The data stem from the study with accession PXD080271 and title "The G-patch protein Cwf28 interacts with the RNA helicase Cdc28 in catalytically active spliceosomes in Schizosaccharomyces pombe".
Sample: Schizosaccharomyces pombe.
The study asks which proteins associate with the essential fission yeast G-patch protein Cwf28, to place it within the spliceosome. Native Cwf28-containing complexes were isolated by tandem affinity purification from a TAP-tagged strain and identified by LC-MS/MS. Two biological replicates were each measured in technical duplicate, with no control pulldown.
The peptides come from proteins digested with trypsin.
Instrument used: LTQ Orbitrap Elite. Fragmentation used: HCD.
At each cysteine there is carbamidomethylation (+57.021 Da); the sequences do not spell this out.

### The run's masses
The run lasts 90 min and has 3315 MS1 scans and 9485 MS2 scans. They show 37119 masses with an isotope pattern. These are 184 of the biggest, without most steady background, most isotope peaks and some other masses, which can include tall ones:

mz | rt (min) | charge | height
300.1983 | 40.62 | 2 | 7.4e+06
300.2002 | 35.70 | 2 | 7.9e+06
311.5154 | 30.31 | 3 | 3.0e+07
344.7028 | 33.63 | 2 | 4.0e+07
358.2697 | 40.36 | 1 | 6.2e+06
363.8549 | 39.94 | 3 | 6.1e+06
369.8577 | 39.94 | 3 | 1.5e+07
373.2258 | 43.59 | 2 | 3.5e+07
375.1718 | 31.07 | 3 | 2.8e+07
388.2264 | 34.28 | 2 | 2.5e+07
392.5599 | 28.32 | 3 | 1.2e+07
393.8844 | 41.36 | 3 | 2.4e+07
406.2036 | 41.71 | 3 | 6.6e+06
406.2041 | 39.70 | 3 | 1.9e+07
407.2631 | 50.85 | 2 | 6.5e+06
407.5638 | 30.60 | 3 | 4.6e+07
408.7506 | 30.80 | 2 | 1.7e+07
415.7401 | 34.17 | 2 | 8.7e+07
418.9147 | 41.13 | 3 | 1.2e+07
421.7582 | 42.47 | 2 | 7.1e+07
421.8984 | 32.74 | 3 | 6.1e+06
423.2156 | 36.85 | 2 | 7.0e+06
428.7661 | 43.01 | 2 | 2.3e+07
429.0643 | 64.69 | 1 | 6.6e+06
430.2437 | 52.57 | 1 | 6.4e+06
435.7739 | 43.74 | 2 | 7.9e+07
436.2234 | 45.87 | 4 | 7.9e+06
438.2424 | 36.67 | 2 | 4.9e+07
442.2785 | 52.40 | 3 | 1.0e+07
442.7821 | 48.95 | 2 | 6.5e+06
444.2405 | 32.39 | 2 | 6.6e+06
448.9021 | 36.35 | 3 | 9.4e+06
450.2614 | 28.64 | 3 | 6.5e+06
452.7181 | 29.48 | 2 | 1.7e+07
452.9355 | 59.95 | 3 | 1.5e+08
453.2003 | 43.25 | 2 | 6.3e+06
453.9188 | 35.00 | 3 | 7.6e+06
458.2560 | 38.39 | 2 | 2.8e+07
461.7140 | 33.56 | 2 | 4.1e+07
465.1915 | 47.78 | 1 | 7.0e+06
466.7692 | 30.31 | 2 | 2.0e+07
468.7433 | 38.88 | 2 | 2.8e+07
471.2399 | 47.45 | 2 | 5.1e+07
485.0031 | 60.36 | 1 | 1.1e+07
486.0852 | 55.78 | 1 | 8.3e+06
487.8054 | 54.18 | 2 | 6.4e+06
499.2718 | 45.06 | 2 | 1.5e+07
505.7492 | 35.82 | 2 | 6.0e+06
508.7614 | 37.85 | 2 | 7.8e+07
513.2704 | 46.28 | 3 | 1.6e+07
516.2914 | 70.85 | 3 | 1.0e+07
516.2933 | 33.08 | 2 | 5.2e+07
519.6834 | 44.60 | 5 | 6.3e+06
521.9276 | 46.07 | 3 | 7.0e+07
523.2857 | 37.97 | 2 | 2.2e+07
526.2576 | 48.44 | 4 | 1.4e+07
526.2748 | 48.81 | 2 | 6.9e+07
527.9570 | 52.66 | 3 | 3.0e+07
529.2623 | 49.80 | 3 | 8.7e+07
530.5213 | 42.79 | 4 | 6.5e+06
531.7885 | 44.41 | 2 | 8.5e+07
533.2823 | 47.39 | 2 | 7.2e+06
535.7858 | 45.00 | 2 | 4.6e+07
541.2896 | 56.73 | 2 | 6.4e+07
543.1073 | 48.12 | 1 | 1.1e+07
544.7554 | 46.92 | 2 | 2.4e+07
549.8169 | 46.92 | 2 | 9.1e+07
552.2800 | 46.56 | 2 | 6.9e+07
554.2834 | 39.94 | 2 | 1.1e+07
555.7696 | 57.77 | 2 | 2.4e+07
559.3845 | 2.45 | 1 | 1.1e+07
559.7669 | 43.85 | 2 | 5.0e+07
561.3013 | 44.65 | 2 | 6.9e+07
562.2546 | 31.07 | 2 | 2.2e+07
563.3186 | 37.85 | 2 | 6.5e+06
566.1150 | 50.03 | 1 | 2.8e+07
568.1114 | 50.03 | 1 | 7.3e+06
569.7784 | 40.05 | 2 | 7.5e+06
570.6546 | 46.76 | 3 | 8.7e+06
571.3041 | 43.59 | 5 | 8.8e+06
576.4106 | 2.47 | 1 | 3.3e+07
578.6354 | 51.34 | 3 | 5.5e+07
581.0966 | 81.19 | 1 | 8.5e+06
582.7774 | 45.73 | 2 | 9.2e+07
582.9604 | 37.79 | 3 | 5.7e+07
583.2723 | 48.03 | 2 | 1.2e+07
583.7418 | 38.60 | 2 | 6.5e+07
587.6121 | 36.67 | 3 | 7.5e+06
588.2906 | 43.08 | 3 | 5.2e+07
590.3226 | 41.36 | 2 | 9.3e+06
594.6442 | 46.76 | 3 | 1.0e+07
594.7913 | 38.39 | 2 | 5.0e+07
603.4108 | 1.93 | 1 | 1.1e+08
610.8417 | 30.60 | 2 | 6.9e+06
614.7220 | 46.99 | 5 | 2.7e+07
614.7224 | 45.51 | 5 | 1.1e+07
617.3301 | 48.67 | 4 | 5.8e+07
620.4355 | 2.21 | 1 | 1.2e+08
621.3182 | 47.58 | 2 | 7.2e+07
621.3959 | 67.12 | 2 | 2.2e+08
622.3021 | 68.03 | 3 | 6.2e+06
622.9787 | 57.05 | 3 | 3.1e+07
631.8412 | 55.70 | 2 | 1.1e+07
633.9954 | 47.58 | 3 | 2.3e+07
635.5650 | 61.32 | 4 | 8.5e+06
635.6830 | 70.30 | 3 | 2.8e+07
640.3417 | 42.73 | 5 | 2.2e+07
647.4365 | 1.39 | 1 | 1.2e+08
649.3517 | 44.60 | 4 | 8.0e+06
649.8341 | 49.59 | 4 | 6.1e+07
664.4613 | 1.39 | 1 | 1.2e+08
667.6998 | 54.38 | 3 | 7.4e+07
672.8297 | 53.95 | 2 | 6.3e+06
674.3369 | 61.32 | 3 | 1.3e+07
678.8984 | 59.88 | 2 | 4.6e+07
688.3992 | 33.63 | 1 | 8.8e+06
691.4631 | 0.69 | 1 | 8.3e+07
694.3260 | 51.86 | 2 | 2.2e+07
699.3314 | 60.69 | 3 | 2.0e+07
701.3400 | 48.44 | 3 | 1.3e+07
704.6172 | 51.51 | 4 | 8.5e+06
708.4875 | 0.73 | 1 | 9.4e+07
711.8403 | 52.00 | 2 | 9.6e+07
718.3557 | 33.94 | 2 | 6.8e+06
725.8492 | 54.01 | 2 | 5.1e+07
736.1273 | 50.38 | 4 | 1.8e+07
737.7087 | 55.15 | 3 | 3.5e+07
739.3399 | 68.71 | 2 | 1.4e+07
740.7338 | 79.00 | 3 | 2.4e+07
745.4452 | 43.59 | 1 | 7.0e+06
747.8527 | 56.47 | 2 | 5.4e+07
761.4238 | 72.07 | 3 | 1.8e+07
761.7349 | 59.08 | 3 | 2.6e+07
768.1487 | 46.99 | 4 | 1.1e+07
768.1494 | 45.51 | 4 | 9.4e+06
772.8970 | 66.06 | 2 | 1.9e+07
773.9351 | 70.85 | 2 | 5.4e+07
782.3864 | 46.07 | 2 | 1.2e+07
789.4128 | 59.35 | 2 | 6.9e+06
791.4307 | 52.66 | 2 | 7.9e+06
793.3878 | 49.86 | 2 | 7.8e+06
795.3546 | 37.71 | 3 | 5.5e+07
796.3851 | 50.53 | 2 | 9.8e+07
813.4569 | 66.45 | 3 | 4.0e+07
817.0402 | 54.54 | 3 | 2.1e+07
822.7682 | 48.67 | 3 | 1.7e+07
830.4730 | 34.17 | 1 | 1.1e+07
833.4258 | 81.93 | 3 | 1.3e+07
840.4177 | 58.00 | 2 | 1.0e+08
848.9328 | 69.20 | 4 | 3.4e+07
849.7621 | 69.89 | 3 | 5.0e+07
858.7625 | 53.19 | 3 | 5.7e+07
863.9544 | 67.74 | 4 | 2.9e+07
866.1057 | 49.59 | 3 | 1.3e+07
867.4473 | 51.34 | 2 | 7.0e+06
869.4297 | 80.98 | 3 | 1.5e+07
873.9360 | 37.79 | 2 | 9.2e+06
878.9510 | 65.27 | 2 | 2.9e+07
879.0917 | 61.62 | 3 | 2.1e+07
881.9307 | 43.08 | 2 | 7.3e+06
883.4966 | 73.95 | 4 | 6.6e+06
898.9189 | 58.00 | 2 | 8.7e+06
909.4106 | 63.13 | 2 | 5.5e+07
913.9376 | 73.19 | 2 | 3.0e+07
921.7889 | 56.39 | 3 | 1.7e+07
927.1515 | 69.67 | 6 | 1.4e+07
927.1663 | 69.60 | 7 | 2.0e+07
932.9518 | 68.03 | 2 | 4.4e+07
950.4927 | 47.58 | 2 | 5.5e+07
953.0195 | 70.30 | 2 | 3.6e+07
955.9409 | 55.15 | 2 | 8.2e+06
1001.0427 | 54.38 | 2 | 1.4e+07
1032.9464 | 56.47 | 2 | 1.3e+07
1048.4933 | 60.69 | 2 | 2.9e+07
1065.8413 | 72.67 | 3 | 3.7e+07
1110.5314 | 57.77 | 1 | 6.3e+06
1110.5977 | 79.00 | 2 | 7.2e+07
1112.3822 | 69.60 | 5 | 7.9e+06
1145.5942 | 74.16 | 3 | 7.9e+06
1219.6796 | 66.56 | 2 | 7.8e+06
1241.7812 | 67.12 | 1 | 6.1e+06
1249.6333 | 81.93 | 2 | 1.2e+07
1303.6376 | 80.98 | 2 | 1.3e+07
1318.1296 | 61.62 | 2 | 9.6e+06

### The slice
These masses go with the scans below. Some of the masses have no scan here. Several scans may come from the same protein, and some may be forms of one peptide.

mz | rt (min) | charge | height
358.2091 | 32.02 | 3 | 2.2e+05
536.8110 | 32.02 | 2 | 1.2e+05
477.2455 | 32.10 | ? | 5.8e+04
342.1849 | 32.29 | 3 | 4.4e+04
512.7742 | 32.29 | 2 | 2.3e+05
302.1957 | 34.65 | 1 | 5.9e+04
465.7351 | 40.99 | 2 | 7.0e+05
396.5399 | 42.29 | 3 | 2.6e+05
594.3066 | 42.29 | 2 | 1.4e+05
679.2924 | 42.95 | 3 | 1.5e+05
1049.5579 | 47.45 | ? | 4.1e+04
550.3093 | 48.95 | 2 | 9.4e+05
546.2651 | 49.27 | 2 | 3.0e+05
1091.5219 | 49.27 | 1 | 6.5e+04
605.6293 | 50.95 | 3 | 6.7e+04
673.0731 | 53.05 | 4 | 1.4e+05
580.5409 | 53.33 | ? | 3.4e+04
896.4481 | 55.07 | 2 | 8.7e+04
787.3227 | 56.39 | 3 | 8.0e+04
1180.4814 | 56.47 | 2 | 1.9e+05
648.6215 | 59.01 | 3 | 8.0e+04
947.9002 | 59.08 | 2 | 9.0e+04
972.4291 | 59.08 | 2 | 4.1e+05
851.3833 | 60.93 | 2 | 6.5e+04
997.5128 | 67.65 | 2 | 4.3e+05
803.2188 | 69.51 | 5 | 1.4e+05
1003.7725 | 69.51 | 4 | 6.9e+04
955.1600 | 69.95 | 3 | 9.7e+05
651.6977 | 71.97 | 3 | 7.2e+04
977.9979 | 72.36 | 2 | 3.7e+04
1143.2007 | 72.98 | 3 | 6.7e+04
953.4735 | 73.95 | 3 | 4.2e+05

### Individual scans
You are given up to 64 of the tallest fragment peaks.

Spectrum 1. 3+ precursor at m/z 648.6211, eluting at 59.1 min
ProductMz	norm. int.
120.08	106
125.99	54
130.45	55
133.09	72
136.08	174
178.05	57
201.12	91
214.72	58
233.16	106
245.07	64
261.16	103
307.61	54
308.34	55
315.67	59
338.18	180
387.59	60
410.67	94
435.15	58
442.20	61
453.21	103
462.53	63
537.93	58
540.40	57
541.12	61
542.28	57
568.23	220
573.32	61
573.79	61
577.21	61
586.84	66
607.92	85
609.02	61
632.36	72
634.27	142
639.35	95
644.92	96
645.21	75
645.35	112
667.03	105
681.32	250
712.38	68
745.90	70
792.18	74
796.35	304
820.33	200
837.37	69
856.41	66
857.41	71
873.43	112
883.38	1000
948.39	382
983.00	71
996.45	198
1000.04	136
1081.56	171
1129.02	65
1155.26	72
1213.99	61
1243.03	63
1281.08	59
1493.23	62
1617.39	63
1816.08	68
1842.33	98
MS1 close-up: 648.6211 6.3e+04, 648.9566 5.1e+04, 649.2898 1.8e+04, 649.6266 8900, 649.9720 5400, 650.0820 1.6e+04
Assigned peaks: immonium F = 120.08, immonium Y = 136.08, internal IS = 201.12, a2 = 233.16, b2 = 261.16, y2 = 338.18, y7^2 = 442.20, y3 = 453.21, y4 = 568.23, b5 = 634.27, y5 = 681.32, y6 = 796.35, b7 = 820.33, y7 = 883.38, b8 = 948.39, y8 = 996.45
ID: LFEDEGEQISDIDDYR (prob. 99%)

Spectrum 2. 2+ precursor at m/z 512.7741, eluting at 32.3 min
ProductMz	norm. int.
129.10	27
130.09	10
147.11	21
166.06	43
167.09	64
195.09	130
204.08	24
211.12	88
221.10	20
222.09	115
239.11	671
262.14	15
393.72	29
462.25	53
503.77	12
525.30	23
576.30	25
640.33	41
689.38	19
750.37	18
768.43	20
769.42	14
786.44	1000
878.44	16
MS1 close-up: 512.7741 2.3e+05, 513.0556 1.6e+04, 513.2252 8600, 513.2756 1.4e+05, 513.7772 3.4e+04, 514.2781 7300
Assigned peaks: y1-H2O = 129.10, y1-NH3 = 130.09, y1 = 147.11, a2 = 211.12, b2-H2O = 221.10, b2 = 239.11, y2 = 262.14, y7^2 = 393.72, y8^2 = 462.25, precursor-H2O^2 = 503.77, internal PLSNL = 525.30, y5 = 576.30, internal PLSNLD = 640.33, y6 = 689.38, y7-H2O = 768.43, y7-NH3 = 769.42, y7 = 786.44, b8 = 878.44
ID: THPLSNLDK (prob. 99%)

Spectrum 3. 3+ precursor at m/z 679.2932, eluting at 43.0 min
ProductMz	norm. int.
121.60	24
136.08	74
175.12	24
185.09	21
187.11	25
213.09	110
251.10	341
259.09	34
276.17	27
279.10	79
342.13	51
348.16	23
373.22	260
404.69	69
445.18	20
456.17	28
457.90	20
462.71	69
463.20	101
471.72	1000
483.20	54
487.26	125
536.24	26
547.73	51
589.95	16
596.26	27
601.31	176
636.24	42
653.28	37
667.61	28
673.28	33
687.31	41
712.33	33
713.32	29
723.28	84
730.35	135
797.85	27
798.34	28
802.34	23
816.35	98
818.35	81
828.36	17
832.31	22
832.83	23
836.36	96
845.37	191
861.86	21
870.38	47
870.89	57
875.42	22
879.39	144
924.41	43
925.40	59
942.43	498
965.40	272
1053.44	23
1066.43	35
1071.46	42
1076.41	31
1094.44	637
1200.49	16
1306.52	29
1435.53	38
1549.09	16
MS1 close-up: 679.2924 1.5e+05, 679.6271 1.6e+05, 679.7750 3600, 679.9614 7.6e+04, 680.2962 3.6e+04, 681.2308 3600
Assigned peaks: immonium Y = 136.08, y1 = 175.12, internal PD-CO = 185.09, y3^2 = 187.11, internal PD = 213.09, a2 = 251.10, internal EE = 259.09, y2 = 276.17, b2 = 279.10, internal EPD = 342.13, y3 = 373.22, internal YGHS = 445.18, internal PDEN = 456.17, y8-H2O^2 = 462.71, y8-NH3^2 = 463.20, y8^2 = 471.72, b8^2 = 483.20, y4 = 487.26, y9^2 = 536.24, b9^2 = 547.73, b10^2 = 596.26, y5 = 601.31, b5 = 636.24, precursor-H2O^3 = 673.28, y6-H2O = 712.33, y6-NH3 = 713.32, b6 = 723.28, y6 = 730.35, y14^2 = 797.85, b7-H2O = 818.35, y7-NH3 = 828.36, b7 = 836.36, y7 = 845.37, y15-H2O^2 = 870.38, y15^2 = 879.39, y8-NH3 = 925.40, y8 = 942.43, b8 = 965.40, y9 = 1071.46, b9 = 1094.44, b11 = 1306.52
ID: DYYGHSIEEPDENNPTR (prob. 99%)

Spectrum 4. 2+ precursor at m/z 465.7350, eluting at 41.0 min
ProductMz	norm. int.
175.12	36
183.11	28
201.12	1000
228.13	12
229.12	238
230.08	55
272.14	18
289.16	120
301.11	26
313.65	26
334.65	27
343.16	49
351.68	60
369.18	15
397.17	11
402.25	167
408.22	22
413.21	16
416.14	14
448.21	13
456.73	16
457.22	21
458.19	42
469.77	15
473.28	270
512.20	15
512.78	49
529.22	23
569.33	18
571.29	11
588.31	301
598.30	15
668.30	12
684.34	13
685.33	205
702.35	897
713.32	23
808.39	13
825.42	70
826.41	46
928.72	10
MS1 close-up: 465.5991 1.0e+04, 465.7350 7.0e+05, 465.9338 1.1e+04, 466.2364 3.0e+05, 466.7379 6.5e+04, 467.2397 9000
Assigned peaks: y1 = 175.12, a2 = 201.12, internal LN = 228.13, b2 = 229.12, internal ND = 230.08, y2-NH3 = 272.14, y2 = 289.16, internal NDA = 301.11, b3 = 343.16, y6^2 = 351.68, y3 = 402.25, y7^2 = 408.22, precursor-H2O^2 = 456.73, precursor-NH3^2 = 457.22, b4 = 458.19, y4 = 473.28, b5-NH3 = 512.20, b5 = 529.22, y5-NH3 = 571.29, y5 = 588.31, y6-H2O = 684.34, y6-NH3 = 685.33, y6 = 702.35
ID: DLNDAINR (prob. 99%)

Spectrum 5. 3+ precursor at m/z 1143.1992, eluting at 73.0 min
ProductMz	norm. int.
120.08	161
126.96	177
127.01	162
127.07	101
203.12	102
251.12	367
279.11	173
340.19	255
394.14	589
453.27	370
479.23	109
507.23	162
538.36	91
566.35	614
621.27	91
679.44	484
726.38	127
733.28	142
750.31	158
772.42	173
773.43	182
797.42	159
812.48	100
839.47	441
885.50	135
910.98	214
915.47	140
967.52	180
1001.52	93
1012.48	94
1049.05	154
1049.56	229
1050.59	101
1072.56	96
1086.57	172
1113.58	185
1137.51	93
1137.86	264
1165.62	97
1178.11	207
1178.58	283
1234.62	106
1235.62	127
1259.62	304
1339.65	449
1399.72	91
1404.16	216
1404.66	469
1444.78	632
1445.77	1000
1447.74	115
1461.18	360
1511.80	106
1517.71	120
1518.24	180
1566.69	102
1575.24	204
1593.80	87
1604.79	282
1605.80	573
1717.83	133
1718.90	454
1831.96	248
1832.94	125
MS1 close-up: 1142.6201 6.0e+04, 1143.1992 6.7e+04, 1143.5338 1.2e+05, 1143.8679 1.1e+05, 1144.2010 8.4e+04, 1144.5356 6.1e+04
Assigned peaks: immonium F = 120.08, a2 = 251.12, b2 = 279.11, b3 = 394.14, a4 = 479.23, b4 = 507.23, b5 = 621.27, b6-NH3 = 733.28, b6 = 750.31, y13^2 = 797.42, y15^2 = 910.98, y7 = 915.47, y16^2 = 967.52, y17^2 = 1049.05, y17^2 M+1 = 1049.56, y18^2 = 1113.58, precursor-NH3^3 = 1137.51, y9 = 1165.62, y19^2 = 1178.11, y20^2 = 1259.62, y21^2 = 1339.65, y22^2 = 1404.16, y22^2 M+1 = 1404.66, y23^2 = 1461.18, y24^2 = 1517.71, y25^2 = 1575.24, y13 = 1593.80
ID: FMDLNECYEEYINLSNVQHISYLEYLK (prob. 99%)

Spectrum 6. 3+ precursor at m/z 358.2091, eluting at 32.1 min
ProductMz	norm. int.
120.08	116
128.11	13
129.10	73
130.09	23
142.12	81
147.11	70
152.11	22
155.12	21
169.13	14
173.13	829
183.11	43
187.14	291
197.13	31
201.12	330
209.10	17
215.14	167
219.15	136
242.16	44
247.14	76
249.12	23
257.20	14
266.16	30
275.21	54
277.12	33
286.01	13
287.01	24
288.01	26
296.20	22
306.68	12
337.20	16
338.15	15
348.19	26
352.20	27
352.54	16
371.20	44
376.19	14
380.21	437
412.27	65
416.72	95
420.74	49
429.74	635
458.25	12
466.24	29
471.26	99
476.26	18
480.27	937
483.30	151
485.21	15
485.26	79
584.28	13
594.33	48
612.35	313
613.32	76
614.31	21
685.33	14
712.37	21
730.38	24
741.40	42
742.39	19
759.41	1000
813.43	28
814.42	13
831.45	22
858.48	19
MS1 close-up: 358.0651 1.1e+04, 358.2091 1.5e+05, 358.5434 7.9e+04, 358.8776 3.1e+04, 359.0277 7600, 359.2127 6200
Assigned peaks: immonium F = 120.08, y1-H2O = 129.10, y1-NH3 = 130.09, y1 = 147.11, internal TV-CO = 173.13, internal TV-H2O = 183.11, a2 = 187.14, b2-H2O = 197.13, internal TV = 201.12, internal AH = 209.10, b2 = 215.14, internal VF-CO = 219.15, y4^2 = 242.16, internal VF = 247.14, internal FE-CO = 249.12, y2-H2O = 257.20, internal HK = 266.16, y2 = 275.21, internal FE = 277.12, b3-H2O = 296.20, y5^2 = 306.68, internal AHK = 337.20, internal EAH = 338.15, internal TVF = 348.19, precursor-H2O^3 = 352.20, y6-H2O^2 = 371.20, y6^2 = 380.21, y3 = 412.27, y7-H2O^2 = 420.74, y7^2 = 429.74, internal EAHK = 466.24, y8-H2O^2 = 471.26, y8^2 = 480.27, y4 = 483.30, internal FEAH = 485.21, y5-H2O = 594.33, y5 = 612.35, y6-H2O = 741.40, y6-NH3 = 742.39, y6 = 759.41, y7 = 858.48
ID: ITVFEAHKK (prob. 99%)

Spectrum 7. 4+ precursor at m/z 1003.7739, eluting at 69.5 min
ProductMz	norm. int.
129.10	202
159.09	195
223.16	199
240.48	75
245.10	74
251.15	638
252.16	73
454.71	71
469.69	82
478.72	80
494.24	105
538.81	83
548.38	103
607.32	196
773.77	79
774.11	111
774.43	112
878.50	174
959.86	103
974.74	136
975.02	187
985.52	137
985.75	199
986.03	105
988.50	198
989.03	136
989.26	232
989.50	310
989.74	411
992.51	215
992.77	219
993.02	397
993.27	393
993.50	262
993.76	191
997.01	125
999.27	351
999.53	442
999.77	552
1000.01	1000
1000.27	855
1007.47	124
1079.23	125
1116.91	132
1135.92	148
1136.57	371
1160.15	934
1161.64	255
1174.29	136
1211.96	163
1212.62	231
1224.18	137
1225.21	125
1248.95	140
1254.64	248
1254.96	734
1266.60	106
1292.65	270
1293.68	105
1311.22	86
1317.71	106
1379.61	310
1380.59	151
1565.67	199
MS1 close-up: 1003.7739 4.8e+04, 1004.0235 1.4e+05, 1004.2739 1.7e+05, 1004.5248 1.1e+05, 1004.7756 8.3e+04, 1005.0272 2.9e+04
Assigned peaks: immonium W = 159.09, a2 = 223.16, b2 = 251.15, b8^2 = 454.71, b4 = 494.24, b5 = 607.32, y20^3 = 773.77, y22^3 = 878.50, precursor-H2O^4 = 999.27, precursor-NH3^4 = 999.53, b9 = 1007.47, y28^3 = 1116.91, y29^3 = 1135.92, y20^2 = 1160.15, y21^2 = 1224.18, y32^3 = 1254.64, y32^3 M+1 = 1254.96, b12 = 1379.61, b13 = 1565.67
ID: HLENLGDEVEQDWKPLVIEQIPTRDDVEAILLER (prob. 90%)

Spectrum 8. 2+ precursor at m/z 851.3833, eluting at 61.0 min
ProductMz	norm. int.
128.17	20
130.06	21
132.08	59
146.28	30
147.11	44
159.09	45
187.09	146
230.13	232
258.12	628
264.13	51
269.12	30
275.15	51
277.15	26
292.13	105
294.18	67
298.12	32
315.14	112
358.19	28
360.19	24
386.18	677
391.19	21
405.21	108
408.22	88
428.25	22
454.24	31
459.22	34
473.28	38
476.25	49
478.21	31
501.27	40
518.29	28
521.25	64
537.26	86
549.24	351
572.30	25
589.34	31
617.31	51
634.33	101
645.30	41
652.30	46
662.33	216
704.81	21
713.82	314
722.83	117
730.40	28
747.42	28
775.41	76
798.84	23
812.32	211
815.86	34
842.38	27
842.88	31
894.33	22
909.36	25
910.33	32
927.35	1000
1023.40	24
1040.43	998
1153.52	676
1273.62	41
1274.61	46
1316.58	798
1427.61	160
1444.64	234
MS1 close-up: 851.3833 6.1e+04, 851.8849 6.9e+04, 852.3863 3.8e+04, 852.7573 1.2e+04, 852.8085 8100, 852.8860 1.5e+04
Assigned peaks: y1 = 147.11, immonium W = 159.09, a2 = 230.13, b2 = 258.12, internal QY-CO = 264.13, y2-NH3 = 277.15, internal QY = 292.13, y2 = 294.18, internal WQ = 315.14, a3 = 358.19, b3 = 386.18, y3-NH3 = 391.19, internal QYL = 405.21, y3 = 408.22, internal WQY = 478.21, internal QYLI = 518.29, a4 = 521.25, y4 = 537.26, b4 = 549.24, a5 = 634.33, b5-NH3 = 645.30, y5 = 652.30, b5 = 662.33, y11-H2O^2 = 713.82, y11^2 = 722.83, a6 = 747.42, b6 = 775.41, y6 = 812.32, y12^2 = 815.86, precursor-H2O^2 = 842.38, precursor-H2O^2 M+1 = 842.88, y7-NH3 = 910.33, y7 = 927.35, y8-NH3 = 1023.40, y8 = 1040.43, y9 = 1153.52, y10 = 1316.58, y11-NH3 = 1427.61, y11 = 1444.64
ID: AWQYLIDCDENFK (prob. 99%)

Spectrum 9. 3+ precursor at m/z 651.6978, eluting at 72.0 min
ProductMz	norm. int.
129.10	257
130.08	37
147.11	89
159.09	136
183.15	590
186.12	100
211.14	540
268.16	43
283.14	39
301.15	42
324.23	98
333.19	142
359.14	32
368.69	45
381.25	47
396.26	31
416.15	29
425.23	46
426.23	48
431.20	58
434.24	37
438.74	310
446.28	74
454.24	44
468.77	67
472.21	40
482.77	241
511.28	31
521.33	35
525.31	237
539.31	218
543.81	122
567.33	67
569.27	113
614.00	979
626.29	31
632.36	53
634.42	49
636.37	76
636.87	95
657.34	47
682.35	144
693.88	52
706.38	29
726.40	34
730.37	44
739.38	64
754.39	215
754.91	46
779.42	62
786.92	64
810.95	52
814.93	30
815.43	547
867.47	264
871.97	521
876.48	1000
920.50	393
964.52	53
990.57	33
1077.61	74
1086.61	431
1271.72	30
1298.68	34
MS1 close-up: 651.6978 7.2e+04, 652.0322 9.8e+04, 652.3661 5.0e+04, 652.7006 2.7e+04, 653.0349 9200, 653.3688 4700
Assigned peaks: y1-H2O = 129.10, y1-NH3 = 130.08, y1 = 147.11, immonium W = 159.09, a2 = 183.15, internal GK = 186.12, b2 = 211.14, internal PLG = 268.16, internal DGK = 301.15, b3 = 324.23, y2 = 333.19, internal GWD = 359.14, b4 = 381.25, internal GKPI = 396.26, internal GWDG = 416.15, b8-H2O^2 = 425.23, b8^2 = 434.24, y6^2 = 438.74, y3 = 446.28, internal PLGW = 454.24, b9^2 = 482.77, b10^2 = 539.31, y8^2 = 543.81, b5 = 567.33, internal PLGWD = 569.27, y15^3 = 614.00, internal PLGWDG = 626.29, y4 = 632.36, y10^2 = 636.37, y10^2 M+1 = 636.87, b6 = 682.35, y11^2 = 693.88, internal PFWLW = 730.37, b7 = 739.38, y5 = 779.42, y12^2 = 786.92, b14^2 = 810.95, y13^2 = 815.43, b8 = 867.47, y14^2 = 871.97, y6 = 876.48, y15^2 = 920.50, b9 = 964.52, b10 = 1077.61, y8 = 1086.61, y10 = 1271.72
ID: LPLGWDGKPIPFWLWK (prob. 99%)

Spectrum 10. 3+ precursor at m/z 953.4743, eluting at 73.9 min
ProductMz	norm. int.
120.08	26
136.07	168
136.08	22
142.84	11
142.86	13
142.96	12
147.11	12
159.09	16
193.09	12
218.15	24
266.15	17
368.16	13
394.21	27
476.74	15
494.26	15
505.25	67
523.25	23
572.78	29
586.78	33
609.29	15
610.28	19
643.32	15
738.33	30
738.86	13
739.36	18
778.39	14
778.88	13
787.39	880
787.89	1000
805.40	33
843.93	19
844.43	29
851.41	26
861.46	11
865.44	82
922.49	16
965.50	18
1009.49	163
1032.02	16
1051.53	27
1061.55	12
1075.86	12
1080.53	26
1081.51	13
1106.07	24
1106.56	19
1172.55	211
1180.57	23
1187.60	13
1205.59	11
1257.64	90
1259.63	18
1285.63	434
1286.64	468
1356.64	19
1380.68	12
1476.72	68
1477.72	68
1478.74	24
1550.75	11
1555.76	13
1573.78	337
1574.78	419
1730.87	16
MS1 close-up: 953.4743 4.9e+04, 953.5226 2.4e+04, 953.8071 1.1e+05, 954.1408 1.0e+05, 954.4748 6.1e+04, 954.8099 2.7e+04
Assigned peaks: immonium F = 120.08, immonium Y = 136.07, y1 = 147.11, immonium W = 159.09, y2 = 218.15, internal PPA = 266.15, internal YFG = 368.16, internal PPAQ = 394.21, b7^2 = 476.74, y4 = 494.26, b8^2 = 505.25, internal PPAQE = 523.25, b9^2 = 586.78, y5 = 609.29, internal PPAQES = 610.28, b10^2 = 643.32, y6 = 738.33, y13^2 = 738.86, y13^2 M+1 = 739.36, y14-H2O^2 = 778.39, y14-NH3^2 = 778.88, y14^2 = 787.39, y14^2 M+1 = 787.89, b6 = 805.40, y15^2 = 843.93, y15^2 M+1 = 844.43, y7 = 851.41, b8 = 1009.49, y9 = 1051.53, b9 = 1172.55, y10 = 1180.57, a10 = 1257.64, b10 = 1285.63, b10 M+1 = 1286.64, b23^2 = 1356.64, y13 = 1476.72, y13 M+1 = 1477.72, y14-H2O = 1555.76, y14 = 1573.78, y14 M+1 = 1574.78
ID: RLDAWYFGYIPPAQESLLEDFEAK (prob. 99%)

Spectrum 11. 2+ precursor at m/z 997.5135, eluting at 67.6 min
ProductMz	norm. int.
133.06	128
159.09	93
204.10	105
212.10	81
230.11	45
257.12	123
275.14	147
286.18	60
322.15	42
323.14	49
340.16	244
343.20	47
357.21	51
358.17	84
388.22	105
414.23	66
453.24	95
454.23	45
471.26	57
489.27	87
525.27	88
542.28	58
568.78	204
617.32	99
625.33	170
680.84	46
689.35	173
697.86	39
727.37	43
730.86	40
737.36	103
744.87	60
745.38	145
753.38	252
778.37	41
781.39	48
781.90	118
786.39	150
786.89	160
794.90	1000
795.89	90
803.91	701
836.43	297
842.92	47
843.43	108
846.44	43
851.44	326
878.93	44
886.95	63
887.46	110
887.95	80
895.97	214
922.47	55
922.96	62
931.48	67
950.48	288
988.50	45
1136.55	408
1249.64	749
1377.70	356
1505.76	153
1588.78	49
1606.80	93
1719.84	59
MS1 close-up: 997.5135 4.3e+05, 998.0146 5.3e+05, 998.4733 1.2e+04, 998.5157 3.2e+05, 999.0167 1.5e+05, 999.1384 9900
Assigned peaks: -
ID: not identified

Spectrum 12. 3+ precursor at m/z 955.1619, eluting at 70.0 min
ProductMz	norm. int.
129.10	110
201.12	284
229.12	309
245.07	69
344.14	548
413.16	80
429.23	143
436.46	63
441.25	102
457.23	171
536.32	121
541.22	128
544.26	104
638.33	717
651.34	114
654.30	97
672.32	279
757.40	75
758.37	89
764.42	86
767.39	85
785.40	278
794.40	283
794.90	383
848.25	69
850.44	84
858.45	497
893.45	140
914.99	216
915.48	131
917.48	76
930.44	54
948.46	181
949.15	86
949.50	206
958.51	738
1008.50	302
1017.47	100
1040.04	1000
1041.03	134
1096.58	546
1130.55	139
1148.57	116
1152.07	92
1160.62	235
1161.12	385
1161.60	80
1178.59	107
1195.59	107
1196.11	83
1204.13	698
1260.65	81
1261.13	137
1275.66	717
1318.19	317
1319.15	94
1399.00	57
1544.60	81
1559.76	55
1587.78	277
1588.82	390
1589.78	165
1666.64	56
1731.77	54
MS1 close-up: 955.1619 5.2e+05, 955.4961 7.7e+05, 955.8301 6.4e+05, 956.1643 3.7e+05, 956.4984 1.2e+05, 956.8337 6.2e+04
Assigned peaks: a2 = 201.12, b2 = 229.12, internal ED = 245.07, b3 = 344.14, a4 = 429.23, internal KPSQ = 441.25, b4 = 457.23, y4 = 536.32, b5 = 544.26, y11^2 = 638.33, y5 = 651.34, b6-H2O = 654.30, b6 = 672.32, y6 = 764.42, b7-H2O = 767.39, b7 = 785.40, y14^2 = 794.40, b14^2 = 794.90, y15^2 = 858.45, y16^2 = 914.99, b8-H2O = 930.44, b8 = 948.46, precursor-H2O^3 = 949.15, precursor-NH3^3 = 949.50, y17^2 = 958.51, y8 = 1008.50, b9-H2O = 1017.47, y18^2 = 1040.04, y19^2 = 1096.58, b10-H2O = 1130.55, b10 = 1148.57, y20^2 = 1160.62, y20^2 M+1 = 1161.12, y10 = 1178.59, y21^2 = 1204.13, y22^2 = 1260.65, y11 = 1275.66, y23^2 = 1318.19, y14 = 1587.78, b14 = 1588.82
ID: VEDLSQLYSIKPSQPGIDEIDTLFR (prob. 99%)

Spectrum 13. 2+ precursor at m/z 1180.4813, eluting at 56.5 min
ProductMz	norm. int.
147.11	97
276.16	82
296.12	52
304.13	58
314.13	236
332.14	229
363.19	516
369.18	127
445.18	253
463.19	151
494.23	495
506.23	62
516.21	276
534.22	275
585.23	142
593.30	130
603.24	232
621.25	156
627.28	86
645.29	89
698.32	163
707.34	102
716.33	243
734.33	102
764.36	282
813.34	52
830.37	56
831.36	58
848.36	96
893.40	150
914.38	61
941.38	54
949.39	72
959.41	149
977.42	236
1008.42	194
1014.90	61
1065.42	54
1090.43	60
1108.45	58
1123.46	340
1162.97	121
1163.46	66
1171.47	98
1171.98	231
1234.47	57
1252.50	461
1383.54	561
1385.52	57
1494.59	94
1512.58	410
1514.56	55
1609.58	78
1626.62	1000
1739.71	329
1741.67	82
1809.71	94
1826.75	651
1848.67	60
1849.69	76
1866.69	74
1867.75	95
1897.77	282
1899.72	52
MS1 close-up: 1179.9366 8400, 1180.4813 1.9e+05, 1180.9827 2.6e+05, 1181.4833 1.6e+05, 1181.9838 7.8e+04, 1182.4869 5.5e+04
Assigned peaks: y1 = 147.11, y2 = 276.16, internal TMA = 304.13, b3-H2O = 314.13, b3 = 332.14, y3 = 363.19, b4-H2O = 445.18, b4 = 463.19, y4 = 494.23, a5 = 506.23, b5-H2O = 516.21, b5 = 534.22, y5 = 593.30, b6-H2O = 603.24, b6 = 621.25, y6 = 707.34, b7-H2O = 716.33, b7 = 734.33, y7 = 764.36, b8-H2O = 830.37, b8-NH3 = 831.36, y8 = 893.40, y17^2 = 949.39, b9-H2O = 959.41, b9 = 977.42, y9 = 1008.42, y18^2 = 1014.90, y19^2 = 1065.42, b10 = 1108.45, y10 = 1123.46, precursor-H2O^2 = 1171.47, precursor-NH3^2 = 1171.98, y11-H2O = 1234.47, y11 = 1252.50, y12 = 1383.54, y13-H2O = 1494.59, y13 = 1512.58, y14-NH3 = 1609.58, y14 = 1626.62, y15 = 1739.71, y16-NH3 = 1809.71, y16 = 1826.75, b17-NH3 = 1849.69, y17 = 1897.77
ID: ETTMASLNEMEDDEGNVMSEK (prob. 99%)

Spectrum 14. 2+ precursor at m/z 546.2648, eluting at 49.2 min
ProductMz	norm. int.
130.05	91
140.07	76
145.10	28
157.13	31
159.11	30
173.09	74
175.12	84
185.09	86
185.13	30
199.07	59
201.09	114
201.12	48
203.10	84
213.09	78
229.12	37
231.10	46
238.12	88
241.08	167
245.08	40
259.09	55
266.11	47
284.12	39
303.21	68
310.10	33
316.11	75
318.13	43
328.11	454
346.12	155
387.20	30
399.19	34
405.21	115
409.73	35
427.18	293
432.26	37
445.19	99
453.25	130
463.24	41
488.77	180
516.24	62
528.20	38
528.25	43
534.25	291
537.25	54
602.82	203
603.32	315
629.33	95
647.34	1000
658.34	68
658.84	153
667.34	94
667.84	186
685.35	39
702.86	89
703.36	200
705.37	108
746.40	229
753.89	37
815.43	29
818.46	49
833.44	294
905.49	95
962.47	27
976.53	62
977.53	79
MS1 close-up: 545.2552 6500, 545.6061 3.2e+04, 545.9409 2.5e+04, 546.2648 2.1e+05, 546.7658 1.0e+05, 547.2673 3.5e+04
Assigned peaks: b1 = 130.05, y1 = 175.12, a2 = 231.10, b2-H2O = 241.08, b2 = 259.09, a3 = 318.13, b3-H2O = 328.11, b3 = 346.12, y3-H2O = 387.20, y3 = 405.21, b4-H2O = 427.18, b4 = 445.19, y4-H2O = 516.24, y4 = 534.25, y5-H2O = 629.33, y5 = 647.34, y6 = 746.40, y7-H2O = 815.43, y7 = 833.44
ID: (+42.01)-SESVLETER (prob. 99%)

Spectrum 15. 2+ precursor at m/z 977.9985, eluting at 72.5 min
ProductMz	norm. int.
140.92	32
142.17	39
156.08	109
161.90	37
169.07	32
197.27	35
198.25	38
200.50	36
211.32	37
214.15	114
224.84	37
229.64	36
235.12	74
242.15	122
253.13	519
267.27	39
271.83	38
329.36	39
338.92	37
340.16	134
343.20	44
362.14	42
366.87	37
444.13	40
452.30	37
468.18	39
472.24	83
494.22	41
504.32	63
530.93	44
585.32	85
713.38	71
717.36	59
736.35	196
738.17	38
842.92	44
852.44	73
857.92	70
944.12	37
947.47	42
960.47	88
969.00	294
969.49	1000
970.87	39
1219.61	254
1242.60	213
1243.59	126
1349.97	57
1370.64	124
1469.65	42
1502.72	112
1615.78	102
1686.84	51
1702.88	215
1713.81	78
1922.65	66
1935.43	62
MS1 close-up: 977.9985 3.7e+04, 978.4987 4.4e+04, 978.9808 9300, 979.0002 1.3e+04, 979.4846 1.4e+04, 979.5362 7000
Assigned peaks: -
ID: no peptide assigned

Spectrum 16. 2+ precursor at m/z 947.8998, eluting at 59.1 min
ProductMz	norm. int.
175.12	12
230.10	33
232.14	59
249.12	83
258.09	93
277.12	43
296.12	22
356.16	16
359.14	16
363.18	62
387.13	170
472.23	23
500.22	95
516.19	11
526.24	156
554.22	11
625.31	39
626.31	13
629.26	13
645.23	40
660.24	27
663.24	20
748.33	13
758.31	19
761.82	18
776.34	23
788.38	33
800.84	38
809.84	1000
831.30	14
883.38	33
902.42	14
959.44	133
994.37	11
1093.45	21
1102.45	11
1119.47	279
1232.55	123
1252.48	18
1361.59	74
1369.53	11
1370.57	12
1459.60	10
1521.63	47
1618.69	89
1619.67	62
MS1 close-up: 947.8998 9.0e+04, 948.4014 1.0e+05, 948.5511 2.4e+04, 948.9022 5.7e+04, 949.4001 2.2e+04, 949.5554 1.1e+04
Assigned peaks: y1 = 175.12, internal PC-CO = 230.10, y2 = 232.14, a2 = 249.12, internal PC = 258.09, b2 = 277.12, b3-H2O = 356.16, y3 = 363.18, internal PCE = 387.13, internal PCEI = 500.22, b4-H2O = 516.19, y4 = 526.24, y5 = 625.31, b5-H2O = 645.23, internal PCEIC = 660.24, b5 = 663.24, b6-H2O = 758.31, y6 = 788.38, y13-H2O^2 = 800.84, y13^2 = 809.84, y14^2 = 883.38, y7 = 902.42, y8 = 959.44, y9-NH3 = 1102.45, y9 = 1119.47, y10 = 1232.55, b10-H2O = 1252.48, y11 = 1361.59, y12 = 1521.63, y13 = 1618.69
ID: EFPCEICGNYVYMGR (prob. 99%)

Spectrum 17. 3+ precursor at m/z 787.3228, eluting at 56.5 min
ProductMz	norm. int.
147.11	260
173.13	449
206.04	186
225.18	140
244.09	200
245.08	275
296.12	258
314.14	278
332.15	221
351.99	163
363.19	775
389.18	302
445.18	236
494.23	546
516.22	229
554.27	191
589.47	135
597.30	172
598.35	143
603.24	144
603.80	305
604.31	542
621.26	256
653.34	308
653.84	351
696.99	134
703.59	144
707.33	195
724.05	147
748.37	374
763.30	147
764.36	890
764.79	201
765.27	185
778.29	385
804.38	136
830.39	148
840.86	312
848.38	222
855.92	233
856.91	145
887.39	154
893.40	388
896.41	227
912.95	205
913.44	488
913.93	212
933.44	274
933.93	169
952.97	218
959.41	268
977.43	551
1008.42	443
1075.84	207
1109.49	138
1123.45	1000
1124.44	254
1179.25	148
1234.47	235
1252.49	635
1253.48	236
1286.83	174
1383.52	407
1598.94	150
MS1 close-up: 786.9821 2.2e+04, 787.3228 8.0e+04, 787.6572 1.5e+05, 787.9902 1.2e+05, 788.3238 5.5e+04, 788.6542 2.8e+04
The same neutral mass as scan 13, in a different charge state and at about the same time. Recurring here: that scan's y4, y6, y7, y8, y9, y10, y11 and y12.
Assigned peaks: y1 = 147.11, internal NE = 244.09, internal ED = 245.08, b3-H2O = 314.14, b3 = 332.15, y3 = 363.19, b4-H2O = 445.18, y4 = 494.23, b5-H2O = 516.22, b6-H2O = 603.24, b6 = 621.26, y6 = 707.33, y7 = 764.36, b8-H2O = 830.39, b8 = 848.38, y8 = 893.40, b9-H2O = 959.41, b9 = 977.43, y9 = 1008.42, y10 = 1123.45, y11-H2O = 1234.47, y11 = 1252.49, y12 = 1383.52
ID: ETTMASLNEMEDDEGNVMSEK (prob. 99%)

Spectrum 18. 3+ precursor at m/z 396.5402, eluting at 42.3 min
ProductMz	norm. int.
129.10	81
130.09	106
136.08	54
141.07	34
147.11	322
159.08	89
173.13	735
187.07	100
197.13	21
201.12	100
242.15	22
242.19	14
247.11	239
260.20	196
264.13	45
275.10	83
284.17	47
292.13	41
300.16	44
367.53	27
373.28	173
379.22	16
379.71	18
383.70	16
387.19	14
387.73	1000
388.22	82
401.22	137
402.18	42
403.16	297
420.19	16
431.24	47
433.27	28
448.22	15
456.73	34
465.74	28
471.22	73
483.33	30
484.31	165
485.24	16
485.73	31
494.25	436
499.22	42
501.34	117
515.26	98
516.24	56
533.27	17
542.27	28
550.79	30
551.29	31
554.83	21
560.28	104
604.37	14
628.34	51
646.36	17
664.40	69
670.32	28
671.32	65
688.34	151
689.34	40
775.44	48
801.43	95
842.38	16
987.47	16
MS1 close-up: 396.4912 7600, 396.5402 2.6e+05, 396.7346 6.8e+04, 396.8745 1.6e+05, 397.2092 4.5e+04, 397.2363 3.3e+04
Assigned peaks: y1-H2O = 129.10, y1-NH3 = 130.09, y1 = 147.11, internal GE-CO = 159.08, a2 = 173.13, internal GE = 187.07, b2 = 201.12, internal IQ = 242.15, y2 = 284.17, internal LGE = 300.16, y9^3 = 367.53, b4 = 387.19, y6^2 = 401.22, y3 = 431.24, y7-H2O^2 = 456.73, y7^2 = 465.74, y8-H2O^2 = 485.24, y8-NH3^2 = 485.73, y8^2 = 494.25, y4-H2O = 542.27, y9^2 = 550.79, y9^2 M+1 = 551.29, y4 = 560.28, y5-H2O = 670.32, y5-NH3 = 671.32, y5 = 688.34, y6 = 801.43
ID: SLGEIQEFHK (prob. 99%)

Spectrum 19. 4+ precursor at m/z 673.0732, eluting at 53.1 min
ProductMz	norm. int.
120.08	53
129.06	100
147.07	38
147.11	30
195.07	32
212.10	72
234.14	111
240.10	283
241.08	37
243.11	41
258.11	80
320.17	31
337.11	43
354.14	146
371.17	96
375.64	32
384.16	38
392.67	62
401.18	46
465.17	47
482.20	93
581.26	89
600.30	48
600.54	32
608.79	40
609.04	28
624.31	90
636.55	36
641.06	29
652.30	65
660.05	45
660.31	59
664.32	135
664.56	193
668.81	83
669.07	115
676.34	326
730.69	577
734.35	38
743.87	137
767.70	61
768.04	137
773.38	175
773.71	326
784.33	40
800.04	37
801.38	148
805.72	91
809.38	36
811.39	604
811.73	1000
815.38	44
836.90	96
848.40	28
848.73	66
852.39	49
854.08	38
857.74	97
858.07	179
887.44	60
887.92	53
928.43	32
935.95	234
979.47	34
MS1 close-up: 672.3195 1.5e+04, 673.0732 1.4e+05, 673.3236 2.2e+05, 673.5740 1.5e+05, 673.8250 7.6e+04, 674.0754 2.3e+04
Assigned peaks: immonium F = 120.08, y1 = 147.11, y2 = 234.14, b2-H2O = 240.10, b2-NH3 = 241.08, internal QN = 243.11, b2 = 258.11, internal YR = 320.17, b3-H2O = 354.14, internal QNQ = 371.17, b6-H2O^2 = 401.18, b4-H2O = 482.20, y5 = 581.26, y21^4 = 608.79, y21^4 M+1 = 609.04, y17^3 = 624.31, y6 = 652.30, precursor-NH3^4 = 668.81, precursor-NH3^4 M+1 = 669.07, y18^3 = 676.34, y19^3 = 730.69, y13^2 = 743.87, y20^3 = 773.38, y20^3 M+1 = 773.71, y14^2 = 801.38, y21^3 = 811.39, y21^3 M+1 = 811.73, y15^2 = 836.90, y22^3 = 854.08, y16^2 = 887.44, y17^2 = 935.95
ID: EQNQYRPTADSFRPLSFASMESK (prob. 99%)

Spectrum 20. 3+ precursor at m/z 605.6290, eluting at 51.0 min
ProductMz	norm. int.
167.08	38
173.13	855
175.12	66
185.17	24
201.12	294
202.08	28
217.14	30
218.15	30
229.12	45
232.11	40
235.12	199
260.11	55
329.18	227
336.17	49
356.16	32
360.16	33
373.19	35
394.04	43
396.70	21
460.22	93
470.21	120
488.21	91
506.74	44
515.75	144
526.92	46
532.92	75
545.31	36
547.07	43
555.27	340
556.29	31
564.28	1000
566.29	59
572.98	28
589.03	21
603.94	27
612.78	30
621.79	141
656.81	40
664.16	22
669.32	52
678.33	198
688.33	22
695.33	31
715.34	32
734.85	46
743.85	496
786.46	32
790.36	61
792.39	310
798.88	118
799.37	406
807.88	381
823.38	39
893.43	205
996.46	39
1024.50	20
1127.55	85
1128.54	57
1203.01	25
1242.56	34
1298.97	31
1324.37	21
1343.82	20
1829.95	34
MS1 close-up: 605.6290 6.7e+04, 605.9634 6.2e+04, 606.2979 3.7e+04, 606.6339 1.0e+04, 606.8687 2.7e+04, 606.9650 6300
Assigned peaks: a2 = 173.13, y1 = 175.12, b2 = 201.12, internal ID = 229.12, internal QM-CO = 232.11, internal PH = 235.12, internal QM = 260.11, b3 = 329.18, internal PHT = 336.17, internal MID = 360.16, internal LQM = 373.19, y6^2 = 396.70, b4 = 460.22, y8-H2O^2 = 506.74, y8^2 = 515.75, y9-H2O^2 = 555.27, b5-NH3 = 556.29, y9^2 = 564.28, y4 = 566.29, y10-H2O^2 = 612.78, y10^2 = 621.79, y11-H2O^2 = 669.32, y11^2 = 678.33, b6 = 688.33, y5 = 695.33, y12-H2O^2 = 734.85, y12^2 = 743.85, y6 = 792.39, y13-H2O^2 = 798.88, y13-NH3^2 = 799.37, y13^2 = 807.88, y7 = 893.43, y9 = 1127.55, y10 = 1242.56
ID: SLQMIDPHTPEYIDR (prob. 99%)

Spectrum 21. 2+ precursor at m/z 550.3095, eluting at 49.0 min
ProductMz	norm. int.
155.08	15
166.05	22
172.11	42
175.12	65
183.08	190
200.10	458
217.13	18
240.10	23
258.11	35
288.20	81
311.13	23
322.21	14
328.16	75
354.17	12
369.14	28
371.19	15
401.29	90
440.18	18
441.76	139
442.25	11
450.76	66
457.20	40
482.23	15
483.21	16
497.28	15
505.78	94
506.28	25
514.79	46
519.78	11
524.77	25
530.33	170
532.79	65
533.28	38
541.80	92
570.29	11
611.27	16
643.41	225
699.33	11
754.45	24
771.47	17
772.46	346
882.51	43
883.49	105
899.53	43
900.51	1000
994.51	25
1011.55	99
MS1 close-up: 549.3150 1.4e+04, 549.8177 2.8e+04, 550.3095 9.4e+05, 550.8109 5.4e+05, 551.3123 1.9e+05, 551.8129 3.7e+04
Assigned peaks: -
ID: no peptide assigned

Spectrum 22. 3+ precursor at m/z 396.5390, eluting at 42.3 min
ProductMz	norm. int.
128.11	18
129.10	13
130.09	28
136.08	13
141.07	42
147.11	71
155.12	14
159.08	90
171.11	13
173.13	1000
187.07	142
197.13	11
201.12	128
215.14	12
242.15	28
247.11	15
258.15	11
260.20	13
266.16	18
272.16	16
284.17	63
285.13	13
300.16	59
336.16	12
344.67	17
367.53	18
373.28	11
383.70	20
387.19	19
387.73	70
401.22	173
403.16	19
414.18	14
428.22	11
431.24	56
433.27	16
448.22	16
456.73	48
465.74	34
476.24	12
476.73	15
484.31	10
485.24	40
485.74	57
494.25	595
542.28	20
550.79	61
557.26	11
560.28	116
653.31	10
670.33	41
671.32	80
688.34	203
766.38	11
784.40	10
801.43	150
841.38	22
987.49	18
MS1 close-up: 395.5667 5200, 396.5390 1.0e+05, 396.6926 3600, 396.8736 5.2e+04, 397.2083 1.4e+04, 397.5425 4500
The same precursor as scan 18 and at about the same time. The peaks in common include that scan's y4, y5, y6, y6^2, y7^2, y8^2, y9^2 and y9^3.
Assigned peaks: y1-H2O = 129.10, y1-NH3 = 130.09, y1 = 147.11, internal GE-CO = 159.08, internal LG = 171.11, a2 = 173.13, internal GE = 187.07, b2 = 201.12, internal IQ = 242.15, b3 = 258.15, y2-H2O = 266.16, y2 = 284.17, internal FH = 285.13, internal LGE = 300.16, y5-NH3^2 = 336.16, y5^2 = 344.67, y9^3 = 367.53, b4 = 387.19, y6^2 = 401.22, internal EFH = 414.18, internal GEIQ = 428.22, y3 = 431.24, y7-H2O^2 = 456.73, y7^2 = 465.74, y8-H2O^2 = 485.24, y8-NH3^2 = 485.74, y8^2 = 494.25, y9^2 = 550.79, y4 = 560.28, y5-H2O = 670.33, y5-NH3 = 671.32, y5 = 688.34, y6-NH3 = 784.40, y6 = 801.43, y8 = 987.49
ID: SLGEIQEFHK (prob. 99%)

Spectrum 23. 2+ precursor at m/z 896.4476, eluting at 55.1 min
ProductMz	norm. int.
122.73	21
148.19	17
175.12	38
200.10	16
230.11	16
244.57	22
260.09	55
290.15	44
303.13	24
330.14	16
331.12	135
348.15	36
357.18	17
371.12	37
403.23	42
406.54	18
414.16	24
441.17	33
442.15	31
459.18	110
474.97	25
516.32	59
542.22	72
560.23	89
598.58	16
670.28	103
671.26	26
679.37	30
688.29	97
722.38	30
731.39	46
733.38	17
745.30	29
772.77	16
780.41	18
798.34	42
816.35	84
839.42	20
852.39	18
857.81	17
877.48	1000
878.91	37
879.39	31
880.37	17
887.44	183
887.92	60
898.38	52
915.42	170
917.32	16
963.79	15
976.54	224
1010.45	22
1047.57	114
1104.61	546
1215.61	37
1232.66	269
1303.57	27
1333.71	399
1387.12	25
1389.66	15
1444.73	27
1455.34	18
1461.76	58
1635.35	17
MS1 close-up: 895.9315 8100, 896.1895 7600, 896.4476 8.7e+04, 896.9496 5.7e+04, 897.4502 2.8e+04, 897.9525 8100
Assigned peaks: y1 = 175.12, internal AQ = 200.10, internal QT = 230.11, b3 = 260.09, y2 = 290.15, a4 = 303.13, b4 = 331.12, y3 = 403.23, b5-H2O = 441.17, b5-NH3 = 442.15, b5 = 459.18, y4 = 516.32, b6-H2O = 542.22, b6 = 560.23, b7-H2O = 670.28, b7-NH3 = 671.26, y5 = 679.37, b7 = 688.29, y13-H2O^2 = 722.38, y13^2 = 731.39, b8 = 745.30, b9-H2O = 798.34, b9 = 816.35, y7 = 877.48, precursor-H2O^2 = 887.44, precursor-NH3^2 = 887.92, b10-NH3 = 898.38, b10 = 915.42, y8 = 976.54, y9 = 1047.57, y10 = 1104.61, y11 = 1232.66, y12 = 1333.71, b14 = 1389.66, y13-NH3 = 1444.73, y13 = 1461.76
ID: GSDAQTQGAVPTYLLDR (prob. 99%)

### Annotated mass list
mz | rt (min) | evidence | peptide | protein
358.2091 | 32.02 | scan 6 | ITVFEAHKK | sap61
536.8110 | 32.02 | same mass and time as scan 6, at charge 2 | ITVFEAHKK | sap61
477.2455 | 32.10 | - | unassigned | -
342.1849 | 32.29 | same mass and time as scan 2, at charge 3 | THPLSNLDK | sap61
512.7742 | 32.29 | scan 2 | THPLSNLDK | sap61
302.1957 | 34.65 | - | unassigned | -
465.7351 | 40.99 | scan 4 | DLNDAINR | cwf12
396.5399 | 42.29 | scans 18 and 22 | SLGEIQEFHK | sap61
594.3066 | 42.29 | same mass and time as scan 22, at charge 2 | SLGEIQEFHK | sap61
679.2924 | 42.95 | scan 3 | DYYGHSIEEPDENNPTR | SPBC19C7.04c
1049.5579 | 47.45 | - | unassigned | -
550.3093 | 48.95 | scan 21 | unassigned | -
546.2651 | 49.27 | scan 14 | (+42.01)-SESVLETER | sap61
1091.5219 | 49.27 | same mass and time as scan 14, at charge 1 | (+42.01)-SESVLETER | sap61
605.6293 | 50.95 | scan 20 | SLQMIDPHTPEYIDR | nip1
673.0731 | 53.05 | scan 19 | EQNQYRPTADSFRPLSFASMESK | SPBC19C7.04c
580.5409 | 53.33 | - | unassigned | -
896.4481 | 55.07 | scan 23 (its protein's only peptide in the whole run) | GSDAQTQGAVPTYLLDR | nsa2 (rests on one peptide)
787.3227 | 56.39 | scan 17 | ETTMASLNEMEDDEGNVMSEK | sap61
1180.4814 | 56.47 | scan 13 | ETTMASLNEMEDDEGNVMSEK | sap61
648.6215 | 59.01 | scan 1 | LFEDEGEQISDIDDYR | cwf12
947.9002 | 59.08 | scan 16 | EFPCEICGNYVYMGR | sap61
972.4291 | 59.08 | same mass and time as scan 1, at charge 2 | LFEDEGEQISDIDDYR | cwf12
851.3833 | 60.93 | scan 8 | AWQYLIDCDENFK | SPBC19C7.04c
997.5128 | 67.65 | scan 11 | unassigned | -
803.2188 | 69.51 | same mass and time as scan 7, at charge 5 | HLENLGDEVEQDWKPLVIEQIPTRDDVEAILLER | cwf12
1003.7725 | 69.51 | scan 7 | HLENLGDEVEQDWKPLVIEQIPTRDDVEAILLER | cwf12
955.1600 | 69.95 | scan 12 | VEDLSQLYSIKPSQPGIDEIDTLFR | sap61
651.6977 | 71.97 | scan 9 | LPLGWDGKPIPFWLWK | sap61
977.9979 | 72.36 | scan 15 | unassigned | -
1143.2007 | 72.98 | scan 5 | FMDLNECYEEYINLSNVQHISYLEYLK | sap61
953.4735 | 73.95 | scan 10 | RLDAWYFGYIPPAQESLLEDFEAK | cwf12

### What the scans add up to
- Scans 1, 4, 7 and 10: 4 peptides of Pre-mRNA-splicing factor cwf12 (cwf12, O74370). These scans cover residues 59-66, 93-108, 143-166 and 174-207 of its 217 residues.
- Scans 2, 5, 6, 9, 12, 13, 14, 16, 17, 18 and 22: 9 peptides of Pre-mRNA-splicing factor sap61 (sap61, O59706). These scans cover residues 2-10, 88-97, 104-128, 136-162, 197-205, 255-263, 374-389, 396-410 and 461-481 of its 492 residues.
- Scans 3, 8 and 19: 3 peptides of Uncharacterized protein C19C7.04c (SPBC19C7.04c, O60153). These scans cover residues 37-53, 65-77 and 83-105 of its 124 residues.